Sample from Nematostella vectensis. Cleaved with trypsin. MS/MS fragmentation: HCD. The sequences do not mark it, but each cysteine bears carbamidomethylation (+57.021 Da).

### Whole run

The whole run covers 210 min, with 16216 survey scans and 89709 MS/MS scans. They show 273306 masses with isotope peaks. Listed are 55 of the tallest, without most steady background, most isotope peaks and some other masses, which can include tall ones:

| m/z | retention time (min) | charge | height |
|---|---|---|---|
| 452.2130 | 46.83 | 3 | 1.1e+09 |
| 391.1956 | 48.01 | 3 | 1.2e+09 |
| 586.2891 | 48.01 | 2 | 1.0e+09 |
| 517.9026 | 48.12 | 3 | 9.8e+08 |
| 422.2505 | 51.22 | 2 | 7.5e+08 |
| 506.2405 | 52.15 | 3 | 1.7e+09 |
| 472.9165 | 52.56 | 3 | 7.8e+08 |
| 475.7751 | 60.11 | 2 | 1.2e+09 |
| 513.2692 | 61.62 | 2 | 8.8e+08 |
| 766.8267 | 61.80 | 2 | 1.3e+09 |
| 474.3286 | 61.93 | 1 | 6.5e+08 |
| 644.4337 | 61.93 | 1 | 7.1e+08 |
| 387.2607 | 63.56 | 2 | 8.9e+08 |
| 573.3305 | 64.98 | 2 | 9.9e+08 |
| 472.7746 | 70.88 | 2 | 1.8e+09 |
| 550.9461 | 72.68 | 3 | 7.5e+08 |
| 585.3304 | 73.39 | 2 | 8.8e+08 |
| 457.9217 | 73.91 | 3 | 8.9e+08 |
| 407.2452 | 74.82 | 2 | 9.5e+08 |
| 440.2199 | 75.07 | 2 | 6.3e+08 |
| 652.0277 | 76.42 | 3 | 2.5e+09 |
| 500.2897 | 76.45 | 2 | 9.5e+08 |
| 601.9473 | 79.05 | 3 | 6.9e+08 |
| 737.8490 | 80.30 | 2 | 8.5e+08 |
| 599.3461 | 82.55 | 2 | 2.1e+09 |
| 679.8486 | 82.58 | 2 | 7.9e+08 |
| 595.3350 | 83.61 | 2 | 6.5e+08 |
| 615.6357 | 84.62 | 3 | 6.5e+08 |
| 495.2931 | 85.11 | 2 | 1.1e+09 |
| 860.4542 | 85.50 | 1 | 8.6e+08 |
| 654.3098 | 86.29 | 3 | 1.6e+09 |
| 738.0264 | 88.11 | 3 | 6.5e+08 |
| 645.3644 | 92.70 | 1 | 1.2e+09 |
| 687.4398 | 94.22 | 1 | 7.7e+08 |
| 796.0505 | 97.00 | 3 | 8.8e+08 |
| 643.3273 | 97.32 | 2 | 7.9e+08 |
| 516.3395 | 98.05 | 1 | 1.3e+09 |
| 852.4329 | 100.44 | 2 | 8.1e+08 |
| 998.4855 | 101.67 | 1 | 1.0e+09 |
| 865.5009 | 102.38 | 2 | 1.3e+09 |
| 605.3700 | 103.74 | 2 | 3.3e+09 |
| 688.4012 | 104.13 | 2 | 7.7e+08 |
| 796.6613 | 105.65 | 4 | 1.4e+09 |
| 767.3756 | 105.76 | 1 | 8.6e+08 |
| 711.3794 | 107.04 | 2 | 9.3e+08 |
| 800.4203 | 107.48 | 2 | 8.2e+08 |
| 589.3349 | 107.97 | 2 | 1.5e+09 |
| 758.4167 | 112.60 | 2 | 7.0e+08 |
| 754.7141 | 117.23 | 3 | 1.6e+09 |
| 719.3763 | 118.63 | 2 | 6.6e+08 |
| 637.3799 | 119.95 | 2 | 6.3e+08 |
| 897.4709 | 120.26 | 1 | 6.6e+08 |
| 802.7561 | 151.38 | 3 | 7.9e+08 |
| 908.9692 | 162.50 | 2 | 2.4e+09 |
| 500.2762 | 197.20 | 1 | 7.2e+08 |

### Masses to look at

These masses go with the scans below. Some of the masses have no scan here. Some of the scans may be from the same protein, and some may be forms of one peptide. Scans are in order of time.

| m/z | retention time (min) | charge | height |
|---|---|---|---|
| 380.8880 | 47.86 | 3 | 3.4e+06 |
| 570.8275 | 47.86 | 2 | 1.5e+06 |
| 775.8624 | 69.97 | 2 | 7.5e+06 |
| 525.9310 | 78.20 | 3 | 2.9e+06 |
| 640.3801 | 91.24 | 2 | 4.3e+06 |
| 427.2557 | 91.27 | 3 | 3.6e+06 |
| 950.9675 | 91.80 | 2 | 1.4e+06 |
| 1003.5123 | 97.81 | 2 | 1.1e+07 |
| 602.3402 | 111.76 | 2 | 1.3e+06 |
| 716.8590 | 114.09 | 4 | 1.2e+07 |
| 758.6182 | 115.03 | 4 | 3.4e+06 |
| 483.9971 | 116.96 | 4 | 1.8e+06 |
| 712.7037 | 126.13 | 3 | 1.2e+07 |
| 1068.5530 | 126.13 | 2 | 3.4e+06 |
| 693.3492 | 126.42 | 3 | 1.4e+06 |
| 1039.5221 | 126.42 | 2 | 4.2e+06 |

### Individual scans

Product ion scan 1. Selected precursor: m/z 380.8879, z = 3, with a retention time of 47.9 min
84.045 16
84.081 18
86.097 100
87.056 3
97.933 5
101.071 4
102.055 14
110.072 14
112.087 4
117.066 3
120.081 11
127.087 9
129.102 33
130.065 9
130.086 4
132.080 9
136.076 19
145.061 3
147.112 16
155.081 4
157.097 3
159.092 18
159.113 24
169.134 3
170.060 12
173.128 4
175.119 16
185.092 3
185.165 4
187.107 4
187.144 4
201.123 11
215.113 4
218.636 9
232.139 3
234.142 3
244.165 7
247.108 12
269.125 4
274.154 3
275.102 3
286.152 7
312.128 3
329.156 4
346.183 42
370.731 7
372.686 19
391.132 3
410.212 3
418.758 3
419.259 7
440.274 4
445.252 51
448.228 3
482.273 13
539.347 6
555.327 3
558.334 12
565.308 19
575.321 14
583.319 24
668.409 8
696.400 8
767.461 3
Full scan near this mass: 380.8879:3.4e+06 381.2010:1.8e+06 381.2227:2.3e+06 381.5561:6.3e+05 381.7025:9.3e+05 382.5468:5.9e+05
Ion assignments: 84.045 -> Imm-E-H2O, 86.097 -> Imm-L/I, 87.056 -> Imm-N, 102.055 -> a1, 112.087 -> Imm-R-NH3, 173.128 -> internal VT-CO, 175.119 -> y1, 201.123 -> internal VT, 215.113 -> y2-NH3, 232.139 -> y2, 269.125 -> b2-NH3, 286.152 -> b2, 329.156 -> y3-NH3, 346.183 -> y3, 370.731 -> y7-H2O²⁺, 419.259 -> y8-H2O²⁺, 445.252 -> y4, 482.273 -> b4, 555.327 -> a5, 558.334 -> y5, 565.308 -> b5-H2O, 583.319 -> b5, 668.409 -> a6, 696.400 -> b6
Rank 1: ERPVTIVNGR
Confidence in the match: 0.99
Source protein: Mannosylglycerate hydrolase MGH1-like glycoside hydrolase domain-containing protein (NEMVEDRAFT_v1g208515, A7S8Q7)

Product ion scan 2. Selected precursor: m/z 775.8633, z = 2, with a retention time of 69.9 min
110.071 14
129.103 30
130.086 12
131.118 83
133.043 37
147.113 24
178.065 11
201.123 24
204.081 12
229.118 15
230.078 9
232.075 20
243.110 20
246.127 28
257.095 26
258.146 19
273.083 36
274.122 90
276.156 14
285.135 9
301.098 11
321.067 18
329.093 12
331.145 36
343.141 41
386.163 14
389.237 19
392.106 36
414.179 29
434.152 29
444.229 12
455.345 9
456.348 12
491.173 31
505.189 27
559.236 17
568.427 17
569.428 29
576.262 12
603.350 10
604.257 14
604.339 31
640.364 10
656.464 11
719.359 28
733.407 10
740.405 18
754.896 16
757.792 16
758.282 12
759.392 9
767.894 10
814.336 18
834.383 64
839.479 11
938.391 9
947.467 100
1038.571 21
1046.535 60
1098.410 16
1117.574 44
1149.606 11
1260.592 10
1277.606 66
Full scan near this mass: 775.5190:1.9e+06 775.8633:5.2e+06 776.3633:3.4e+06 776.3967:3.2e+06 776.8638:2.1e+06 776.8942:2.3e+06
Ion assignments: 129.103 -> y1-H2O, 130.086 -> y1-NH3, 133.043 -> Imm-C(cam), 147.113 -> y1, 201.123 -> internal ID-CO, 204.081 -> internal CA-CO, 229.118 -> internal ID, 232.075 -> internal CA, 246.127 -> a2, 258.146 -> y2-H2O, 274.122 -> b2, 276.156 -> y2, 321.067 -> internal CC, 331.145 -> internal CAV, 389.237 -> y3, 392.106 -> internal CCA, 434.152 -> b3, 444.229 -> internal CAVI, 491.173 -> internal CCAV, 505.189 -> b4, 576.262 -> a5, 604.257 -> b5, 719.359 -> y6, 834.383 -> y7, 947.467 -> y8, 1046.535 -> y9, 1117.574 -> y10, 1277.606 -> y11
Rank 1: LCCAVIDDSQIEK
Confidence in the match: 0.99
Source protein: Mannosylglycerate hydrolase MGH1-like glycoside hydrolase domain-containing protein (NEMVEDRAFT_v1g208515, A7S8Q7)

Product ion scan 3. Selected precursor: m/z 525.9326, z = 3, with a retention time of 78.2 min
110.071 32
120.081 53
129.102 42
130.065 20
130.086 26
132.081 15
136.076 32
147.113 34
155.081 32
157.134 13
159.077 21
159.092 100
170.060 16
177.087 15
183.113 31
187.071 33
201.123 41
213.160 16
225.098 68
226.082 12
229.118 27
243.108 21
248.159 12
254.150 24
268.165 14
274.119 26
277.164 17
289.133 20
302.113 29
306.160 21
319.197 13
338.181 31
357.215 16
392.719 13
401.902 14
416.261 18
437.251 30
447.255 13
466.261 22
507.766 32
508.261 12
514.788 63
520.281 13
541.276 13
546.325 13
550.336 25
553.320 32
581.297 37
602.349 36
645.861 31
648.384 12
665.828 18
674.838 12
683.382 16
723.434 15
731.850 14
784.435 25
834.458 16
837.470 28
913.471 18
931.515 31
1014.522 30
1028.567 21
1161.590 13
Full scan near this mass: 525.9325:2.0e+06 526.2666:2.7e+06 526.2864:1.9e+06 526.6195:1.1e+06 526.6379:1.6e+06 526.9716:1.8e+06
Ion assignments: 110.071 -> Imm-H, 120.081 -> Imm-F, 129.102 -> y1-H2O, 130.086 -> y1-NH3, 147.113 -> y1, 159.092 -> Imm-W, 201.123 -> a2, 229.118 -> b2, 248.159 -> y2, 319.197 -> y3, 338.181 -> internal THV, 392.719 -> y7²⁺, 447.255 -> y4, 507.766 -> y9²⁺, 546.325 -> y5, 581.297 -> y10²⁺, 665.828 -> y11-NH3²⁺, 683.382 -> y6, 731.850 -> y12²⁺, 784.435 -> y7, 913.471 -> y8, 1014.522 -> y9, 1161.590 -> y10
Rank 1: LDWFTETHVQATK
Confidence in the match: 0.99
Source protein: Mannosylglycerate hydrolase MGH1-like glycoside hydrolase domain-containing protein (NEMVEDRAFT_v1g208515, A7S8Q7)

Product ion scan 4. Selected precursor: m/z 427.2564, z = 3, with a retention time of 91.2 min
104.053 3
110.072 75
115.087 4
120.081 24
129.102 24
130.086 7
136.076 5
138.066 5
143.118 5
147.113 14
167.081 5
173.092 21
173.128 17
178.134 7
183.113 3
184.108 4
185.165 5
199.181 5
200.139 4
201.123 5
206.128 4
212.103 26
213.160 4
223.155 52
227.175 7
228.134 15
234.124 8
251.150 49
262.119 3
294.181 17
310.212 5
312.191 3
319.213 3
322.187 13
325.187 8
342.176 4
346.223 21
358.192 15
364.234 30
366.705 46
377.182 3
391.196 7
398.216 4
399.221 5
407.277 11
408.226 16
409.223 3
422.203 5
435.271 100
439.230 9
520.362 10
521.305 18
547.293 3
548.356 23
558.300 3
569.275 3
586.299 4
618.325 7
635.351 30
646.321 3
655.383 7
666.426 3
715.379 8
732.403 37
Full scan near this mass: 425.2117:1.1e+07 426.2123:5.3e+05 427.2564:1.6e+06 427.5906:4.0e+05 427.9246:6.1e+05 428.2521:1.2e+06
Ion assignments: 110.072 -> Imm-H, 120.081 -> Imm-F, 129.102 -> y1-H2O, 130.086 -> y1-NH3, 147.113 -> y1, 184.108 -> internal PN-CO, 199.181 -> internal IL-CO, 200.139 -> internal NL-CO, 212.103 -> internal PN, 223.155 -> a2, 227.175 -> internal IL, 228.134 -> internal NL, 234.124 -> internal NF-CO, 251.150 -> b2, 262.119 -> internal NF, 294.181 -> y2, 325.187 -> internal LPN, 342.176 -> internal NLN, 346.223 -> b3-H2O, 358.192 -> y6-NH3²⁺, 364.234 -> b3, 366.705 -> y6²⁺, 391.196 -> y3-NH3, 407.277 -> a4, 408.226 -> y3, 435.271 -> b4, 439.230 -> internal PNLN, 520.362 -> a5, 521.305 -> y4, 548.356 -> b5, 586.299 -> internal PNLNF, 618.325 -> y5-NH3, 635.351 -> y5, 715.379 -> y6-NH3, 732.403 -> y6
Rank 1: HILALPNLNFK
Confidence in the match: 0.99
Source protein: D-serine dehydratase-like domain-containing protein (NEMVEDRAFT_v1g216488, A7SRW6)

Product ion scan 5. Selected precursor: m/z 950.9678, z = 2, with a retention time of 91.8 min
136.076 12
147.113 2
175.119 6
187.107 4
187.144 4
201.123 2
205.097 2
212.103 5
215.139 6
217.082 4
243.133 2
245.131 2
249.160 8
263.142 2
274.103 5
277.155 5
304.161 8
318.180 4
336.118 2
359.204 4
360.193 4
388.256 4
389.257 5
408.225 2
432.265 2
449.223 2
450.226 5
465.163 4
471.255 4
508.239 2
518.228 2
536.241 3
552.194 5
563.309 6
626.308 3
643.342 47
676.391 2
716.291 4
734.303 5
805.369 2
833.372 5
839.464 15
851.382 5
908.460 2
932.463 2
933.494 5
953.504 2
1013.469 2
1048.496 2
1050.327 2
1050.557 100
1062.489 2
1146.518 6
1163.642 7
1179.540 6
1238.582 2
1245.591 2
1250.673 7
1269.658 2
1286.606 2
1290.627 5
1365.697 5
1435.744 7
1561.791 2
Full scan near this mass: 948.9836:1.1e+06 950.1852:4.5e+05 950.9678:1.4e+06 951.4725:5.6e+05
Ion assignments: 136.076 -> Imm-Y, 175.119 -> y1, 187.107 -> b2, 201.123 -> internal SL, 212.103 -> internal PN, 215.139 -> internal LE-CO, 217.082 -> internal SE, 243.133 -> internal LE, 274.103 -> internal SEG, 304.161 -> y2, 336.118 -> internal GYD, 408.225 -> internal PNPV, 465.163 -> internal EGYD, 508.239 -> a5, 518.228 -> b5-H2O, 536.241 -> b5, 626.308 -> y5-NH3, 643.342 -> y5, 833.372 -> b8-H2O, 839.464 -> y7, 851.382 -> b8, 953.504 -> y8, 1050.557 -> y9, 1163.642 -> y10, 1250.673 -> y11, 1365.697 -> y12
Rank 1: VSEGYDSLPNPVPLEER
Confidence in the match: 0.99
Source protein: PH domain-containing protein (NEMVEDRAFT_v1g240986, A7RVJ5)

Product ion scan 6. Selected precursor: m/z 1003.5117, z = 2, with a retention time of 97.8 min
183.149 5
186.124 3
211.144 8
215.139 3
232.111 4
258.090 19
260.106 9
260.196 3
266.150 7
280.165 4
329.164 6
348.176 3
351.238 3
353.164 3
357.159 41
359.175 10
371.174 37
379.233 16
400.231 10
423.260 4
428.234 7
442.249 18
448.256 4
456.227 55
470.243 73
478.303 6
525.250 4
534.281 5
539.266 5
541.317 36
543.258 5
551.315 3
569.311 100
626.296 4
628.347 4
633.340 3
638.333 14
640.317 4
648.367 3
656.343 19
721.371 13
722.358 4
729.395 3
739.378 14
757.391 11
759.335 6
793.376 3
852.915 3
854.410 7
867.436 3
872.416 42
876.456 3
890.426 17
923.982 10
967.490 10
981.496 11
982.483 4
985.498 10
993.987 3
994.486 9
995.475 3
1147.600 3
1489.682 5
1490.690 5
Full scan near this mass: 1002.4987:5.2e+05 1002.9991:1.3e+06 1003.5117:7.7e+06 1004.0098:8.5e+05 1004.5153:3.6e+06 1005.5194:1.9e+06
Ion assignments: 400.231 -> y3, 757.391 -> y13-NH3²⁺, 876.456 -> y7, 1490.690 -> b14-NH3
Rank 1: SLSTSLNNAEIYDVVPQR
Confidence in the match: 0.20
Other candidates: IPSRHATEEDLLCLHSK, probability 0.05; another sequence or form, probability 0.75
More than one sequence is compatible with the scan.
Source protein: PH domain-containing protein (NEMVEDRAFT_v1g240986, A7RVJ5), if the peptide is right

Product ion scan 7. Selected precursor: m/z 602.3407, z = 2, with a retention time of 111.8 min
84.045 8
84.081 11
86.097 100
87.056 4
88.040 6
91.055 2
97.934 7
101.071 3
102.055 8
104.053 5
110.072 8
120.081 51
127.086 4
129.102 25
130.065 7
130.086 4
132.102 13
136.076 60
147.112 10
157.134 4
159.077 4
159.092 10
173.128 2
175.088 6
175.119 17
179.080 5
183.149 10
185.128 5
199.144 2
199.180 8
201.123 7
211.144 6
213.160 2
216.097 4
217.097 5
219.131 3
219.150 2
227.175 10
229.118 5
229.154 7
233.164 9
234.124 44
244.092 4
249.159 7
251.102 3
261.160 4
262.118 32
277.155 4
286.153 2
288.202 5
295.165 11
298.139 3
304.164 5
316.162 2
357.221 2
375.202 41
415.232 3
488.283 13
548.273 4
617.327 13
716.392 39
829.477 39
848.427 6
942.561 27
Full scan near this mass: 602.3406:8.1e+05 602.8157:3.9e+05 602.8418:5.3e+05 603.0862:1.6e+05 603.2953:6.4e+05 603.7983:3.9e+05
Ion assignments: 84.045 -> Imm-E-H2O, 86.097 -> Imm-L/I, 87.056 -> a1, 102.055 -> Imm-E, 120.081 -> Imm-F, 157.134 -> internal AL-CO, 175.119 -> y1, 185.128 -> internal AL, 199.180 -> internal LI-CO, 201.123 -> internal VE-CO, 213.160 -> internal IV, 227.175 -> internal LI, 229.118 -> internal VE, 233.164 -> internal FL-CO, 234.124 -> a2, 261.160 -> internal FL, 262.118 -> b2, 286.153 -> y2-H2O, 304.164 -> y2, 375.202 -> b3, 488.283 -> b4, 617.327 -> y5, 716.392 -> b6, 829.477 -> y7, 942.561 -> y8
Rank 1: NFLIVEALER
Confidence in the match: 0.99
Source protein: Mannosylglycerate hydrolase MGH1-like glycoside hydrolase domain-containing protein (NEMVEDRAFT_v1g208515, A7S8Q7)

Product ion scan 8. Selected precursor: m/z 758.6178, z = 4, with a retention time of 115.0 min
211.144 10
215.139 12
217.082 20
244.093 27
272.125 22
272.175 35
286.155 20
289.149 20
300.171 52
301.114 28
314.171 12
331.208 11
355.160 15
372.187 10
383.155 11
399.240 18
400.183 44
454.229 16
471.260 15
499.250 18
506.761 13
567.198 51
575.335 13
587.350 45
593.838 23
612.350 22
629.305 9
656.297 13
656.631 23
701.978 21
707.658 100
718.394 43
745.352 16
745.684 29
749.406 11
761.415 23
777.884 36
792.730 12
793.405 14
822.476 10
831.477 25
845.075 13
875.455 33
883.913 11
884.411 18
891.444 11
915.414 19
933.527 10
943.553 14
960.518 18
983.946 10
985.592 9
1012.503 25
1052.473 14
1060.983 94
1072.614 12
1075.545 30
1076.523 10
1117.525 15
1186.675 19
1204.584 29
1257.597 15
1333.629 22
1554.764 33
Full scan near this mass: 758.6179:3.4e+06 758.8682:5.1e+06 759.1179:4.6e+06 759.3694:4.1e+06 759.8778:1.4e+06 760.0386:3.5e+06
Ion assignments: 211.144 -> internal IP, 244.093 -> internal DQ, 272.125 -> b3, 272.175 -> internal WL-CO, 286.155 -> internal VW, 300.171 -> internal WL, 301.114 -> internal GDQ, 331.208 -> y3, 372.187 -> a4, 383.155 -> b4-NH3, 399.240 -> internal VWL, 400.183 -> b4, 499.250 -> b5, 506.761 -> y8²⁺, 567.198 -> internal PGHCD, 575.335 -> y5, 629.305 -> y10²⁺, 656.297 -> y16³⁺, 656.631 -> y16³⁺+i, 707.658 -> y18³⁺, 745.352 -> y19³⁺, 745.684 -> y19³⁺+i, 761.415 -> y6, 777.884 -> y13²⁺, 845.075 -> y21³⁺, 875.455 -> y7, 915.414 -> y15²⁺, 983.946 -> y16²⁺, 1012.503 -> y8, 1052.473 -> y18-NH3²⁺, 1060.983 -> y18²⁺, 1117.525 -> y19²⁺, 1257.597 -> y10, 1554.764 -> y13
Rank 1: VGDQVWLIPGHCDPTVNMHNWMLGVR
Confidence in the match: 0.99
Source protein: D-serine dehydratase-like domain-containing protein (NEMVEDRAFT_v1g216488, A7SRW6)

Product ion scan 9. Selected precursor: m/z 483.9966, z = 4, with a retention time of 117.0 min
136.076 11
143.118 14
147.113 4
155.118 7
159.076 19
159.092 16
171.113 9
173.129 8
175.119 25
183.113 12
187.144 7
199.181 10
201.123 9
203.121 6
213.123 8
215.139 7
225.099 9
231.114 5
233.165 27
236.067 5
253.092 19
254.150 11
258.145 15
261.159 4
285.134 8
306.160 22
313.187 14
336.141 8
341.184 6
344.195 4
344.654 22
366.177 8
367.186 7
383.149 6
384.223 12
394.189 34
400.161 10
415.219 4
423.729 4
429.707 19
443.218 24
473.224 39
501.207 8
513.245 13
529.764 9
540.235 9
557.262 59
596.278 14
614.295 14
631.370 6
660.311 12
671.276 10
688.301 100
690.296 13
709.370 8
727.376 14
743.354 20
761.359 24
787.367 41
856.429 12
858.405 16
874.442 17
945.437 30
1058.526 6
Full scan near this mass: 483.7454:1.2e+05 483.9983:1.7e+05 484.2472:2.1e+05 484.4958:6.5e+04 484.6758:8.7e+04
Ion assignments: 143.118 -> internal AV-CO, 159.076 -> internal SA, 171.113 -> internal AV, 173.129 -> internal LS-CO, 175.119 -> y1, 183.113 -> internal LS-H2O, 187.144 -> internal TL-CO, 201.123 -> internal LS, 203.121 -> internal VM-CO, 215.139 -> internal TL, 225.099 -> internal DH-CO, 231.114 -> internal VM, 233.165 -> a2, 253.092 -> internal DH, 258.145 -> internal SAV, 261.159 -> b2, 285.134 -> internal HF, 306.160 -> y2, 336.141 -> y5-NH3²⁺, 344.654 -> y5²⁺, 366.177 -> internal LDH, 383.149 -> internal MNH, 394.189 -> y6²⁺, 400.161 -> internal DHF, 429.707 -> y7²⁺, 443.218 -> y3, 473.224 -> y8²⁺, 501.207 -> internal DHFT, 513.245 -> b4, 529.764 -> y9²⁺, 540.235 -> y4-NH3, 557.262 -> y4, 660.311 -> b5, 671.276 -> y5-NH3, 688.301 -> y5, 743.354 -> b6-H2O, 761.359 -> b6, 787.367 -> y6, 856.429 -> b7-H2O, 858.405 -> y7, 874.442 -> b7, 945.437 -> y8, 1058.526 -> y9
Rank 1: FLDHFTLLSAVMNHMR picked at isotope +1
Confidence in the match: 0.99
Source protein: Mannosylglycerate hydrolase MGH1-like glycoside hydrolase domain-containing protein (NEMVEDRAFT_v1g208515, A7S8Q7)

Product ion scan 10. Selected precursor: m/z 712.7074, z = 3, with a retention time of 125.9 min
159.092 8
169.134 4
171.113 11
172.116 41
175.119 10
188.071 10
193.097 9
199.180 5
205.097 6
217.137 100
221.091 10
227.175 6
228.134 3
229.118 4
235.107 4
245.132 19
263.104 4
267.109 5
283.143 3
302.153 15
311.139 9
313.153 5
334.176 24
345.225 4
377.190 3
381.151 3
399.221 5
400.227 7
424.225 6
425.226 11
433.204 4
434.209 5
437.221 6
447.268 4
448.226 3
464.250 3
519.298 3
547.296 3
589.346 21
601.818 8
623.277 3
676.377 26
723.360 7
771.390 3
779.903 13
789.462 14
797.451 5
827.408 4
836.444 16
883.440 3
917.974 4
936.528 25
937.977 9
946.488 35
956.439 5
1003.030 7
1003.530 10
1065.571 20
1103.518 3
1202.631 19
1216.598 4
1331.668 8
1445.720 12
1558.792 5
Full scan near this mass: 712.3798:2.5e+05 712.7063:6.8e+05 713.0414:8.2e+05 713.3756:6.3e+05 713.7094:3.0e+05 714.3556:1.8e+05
Ion assignments: 171.113 -> internal LG, 175.119 -> y1, 193.097 -> internal GY-CO, 199.180 -> internal LL-CO, 205.097 -> internal FG, 217.137 -> a2, 221.091 -> internal GY, 227.175 -> internal LL, 228.134 -> internal LN, 245.132 -> b2, 267.109 -> internal EH, 302.153 -> b3, 334.176 -> internal LGY, 345.225 -> y3, 381.151 -> internal NEH, 589.346 -> y5, 601.818 -> y10²⁺, 676.377 -> y6, 723.360 -> y12²⁺, 771.390 -> y13-NH3²⁺, 779.903 -> y13²⁺, 789.462 -> y7, 836.444 -> y14²⁺, 917.974 -> y15²⁺, 936.528 -> y8, 937.977 -> y16-NH3²⁺, 946.488 -> y16²⁺, 1003.030 -> y17²⁺, 1003.530 -> y17²⁺+i, 1065.571 -> y9, 1202.631 -> y10, 1331.668 -> y11, 1445.720 -> y12, 1558.792 -> y13
Rank 1: MLGYLLNEHEFLSPFGIR
Confidence in the match: 0.90
Source protein: Mannosylglycerate hydrolase MGH1-like glycoside hydrolase domain-containing protein (NEMVEDRAFT_v1g208515, A7S8Q7)

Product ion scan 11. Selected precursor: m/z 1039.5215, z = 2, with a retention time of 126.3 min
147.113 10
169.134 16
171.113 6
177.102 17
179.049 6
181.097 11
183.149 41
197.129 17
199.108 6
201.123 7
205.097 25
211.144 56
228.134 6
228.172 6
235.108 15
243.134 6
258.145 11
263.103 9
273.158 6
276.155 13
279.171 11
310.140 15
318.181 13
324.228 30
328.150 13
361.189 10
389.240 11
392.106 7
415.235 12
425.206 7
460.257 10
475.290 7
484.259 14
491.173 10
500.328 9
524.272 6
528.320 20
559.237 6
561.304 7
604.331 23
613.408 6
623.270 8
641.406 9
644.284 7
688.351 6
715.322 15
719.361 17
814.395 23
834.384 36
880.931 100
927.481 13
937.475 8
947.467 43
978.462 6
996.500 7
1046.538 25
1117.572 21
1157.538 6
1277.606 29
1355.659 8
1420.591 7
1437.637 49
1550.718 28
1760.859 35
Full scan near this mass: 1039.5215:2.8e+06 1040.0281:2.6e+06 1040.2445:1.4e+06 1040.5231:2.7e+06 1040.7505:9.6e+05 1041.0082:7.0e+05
Against scan 2, this peptide measures about 527.32 Da heavier. Shared peaks include that scan's y2, y3, y6, y7, y8, y9, y10 and y11.
Ion assignments: 147.113 -> y1, 171.113 -> internal AV, 177.102 -> a2, 183.149 -> internal IP-CO, 205.097 -> b2, 211.144 -> internal IP, 243.134 -> internal IE, 258.145 -> y2-H2O, 276.155 -> y2, 318.181 -> b3, 324.228 -> internal IPL, 389.240 -> y3, 392.106 -> internal CCA, 415.235 -> b4, 484.259 -> internal PLLC, 491.173 -> internal CCAV, 528.320 -> b5, 604.331 -> y5, 613.408 -> a6, 641.406 -> b6, 715.322 -> internal PLLCCA, 719.361 -> y6, 834.384 -> y7, 880.931 -> y15²⁺, 937.475 -> y16²⁺, 947.467 -> y8, 1046.538 -> y9, 1117.572 -> y10, 1277.606 -> y11, 1437.637 -> y12, 1550.718 -> y13, 1760.859 -> y15
Rank 1: GFIPLLCCAVIDDSQIEK
Confidence in the match: 0.99
Source protein: Mannosylglycerate hydrolase MGH1-like glycoside hydrolase domain-containing protein (NEMVEDRAFT_v1g208515, A7S8Q7)

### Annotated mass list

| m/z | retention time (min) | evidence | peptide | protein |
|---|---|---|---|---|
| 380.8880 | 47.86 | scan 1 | ERPVTIVNGR | Mannosylglycerate hydrolase MGH1-like glycoside hydrolase domain-containing protein (A7S8Q7) |
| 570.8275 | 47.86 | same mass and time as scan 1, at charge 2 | ERPVTIVNGR | Mannosylglycerate hydrolase MGH1-like glycoside hydrolase domain-containing protein (A7S8Q7) |
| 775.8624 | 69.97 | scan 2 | LCCAVIDDSQIEK | Mannosylglycerate hydrolase MGH1-like glycoside hydrolase domain-containing protein (A7S8Q7) |
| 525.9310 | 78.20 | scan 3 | LDWFTETHVQATK | Mannosylglycerate hydrolase MGH1-like glycoside hydrolase domain-containing protein (A7S8Q7) |
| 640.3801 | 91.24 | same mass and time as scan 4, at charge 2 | HILALPNLNFK | D-serine dehydratase-like domain-containing protein (A7SRW6) |
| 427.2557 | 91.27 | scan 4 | HILALPNLNFK | D-serine dehydratase-like domain-containing protein (A7SRW6) |
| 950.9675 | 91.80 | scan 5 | VSEGYDSLPNPVPLEER | PH domain-containing protein (A7RVJ5) |
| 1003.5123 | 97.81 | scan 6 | SLSTSLNNAEIYDVVPQR (only a guess) | PH domain-containing protein (A7RVJ5), if the peptide is right |
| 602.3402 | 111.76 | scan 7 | NFLIVEALER | Mannosylglycerate hydrolase MGH1-like glycoside hydrolase domain-containing protein (A7S8Q7) |
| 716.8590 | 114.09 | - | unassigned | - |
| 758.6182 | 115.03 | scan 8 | VGDQVWLIPGHCDPTVNMHNWMLGVR | D-serine dehydratase-like domain-containing protein (A7SRW6) |
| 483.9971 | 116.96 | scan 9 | FLDHFTLLSAVMNHMR picked at isotope +1 | Mannosylglycerate hydrolase MGH1-like glycoside hydrolase domain-containing protein (A7S8Q7) |
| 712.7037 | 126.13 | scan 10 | MLGYLLNEHEFLSPFGIR | Mannosylglycerate hydrolase MGH1-like glycoside hydrolase domain-containing protein (A7S8Q7) |
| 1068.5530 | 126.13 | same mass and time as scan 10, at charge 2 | MLGYLLNEHEFLSPFGIR | Mannosylglycerate hydrolase MGH1-like glycoside hydrolase domain-containing protein (A7S8Q7) |
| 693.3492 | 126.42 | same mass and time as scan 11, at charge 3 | GFIPLLCCAVIDDSQIEK | Mannosylglycerate hydrolase MGH1-like glycoside hydrolase domain-containing protein (A7S8Q7) |
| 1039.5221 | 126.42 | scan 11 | GFIPLLCCAVIDDSQIEK | Mannosylglycerate hydrolase MGH1-like glycoside hydrolase domain-containing protein (A7S8Q7) |

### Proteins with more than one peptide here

- Scans 1, 2, 3, 7, 9, 10 and 11: 7 peptides of Mannosylglycerate hydrolase MGH1-like glycoside hydrolase domain-containing protein (NEMVEDRAFT_v1g208515, A7S8Q7). These scans cover residues 632-647, 680-697, 705-717, 745-762, 770-779 and 807-816 of its 918 residues.
- Scans 4 and 8: 2 peptides of D-serine dehydratase-like domain-containing protein (NEMVEDRAFT_v1g216488, A7SRW6). These scans cover residues 105-115 and 247-272 of its 289 residues.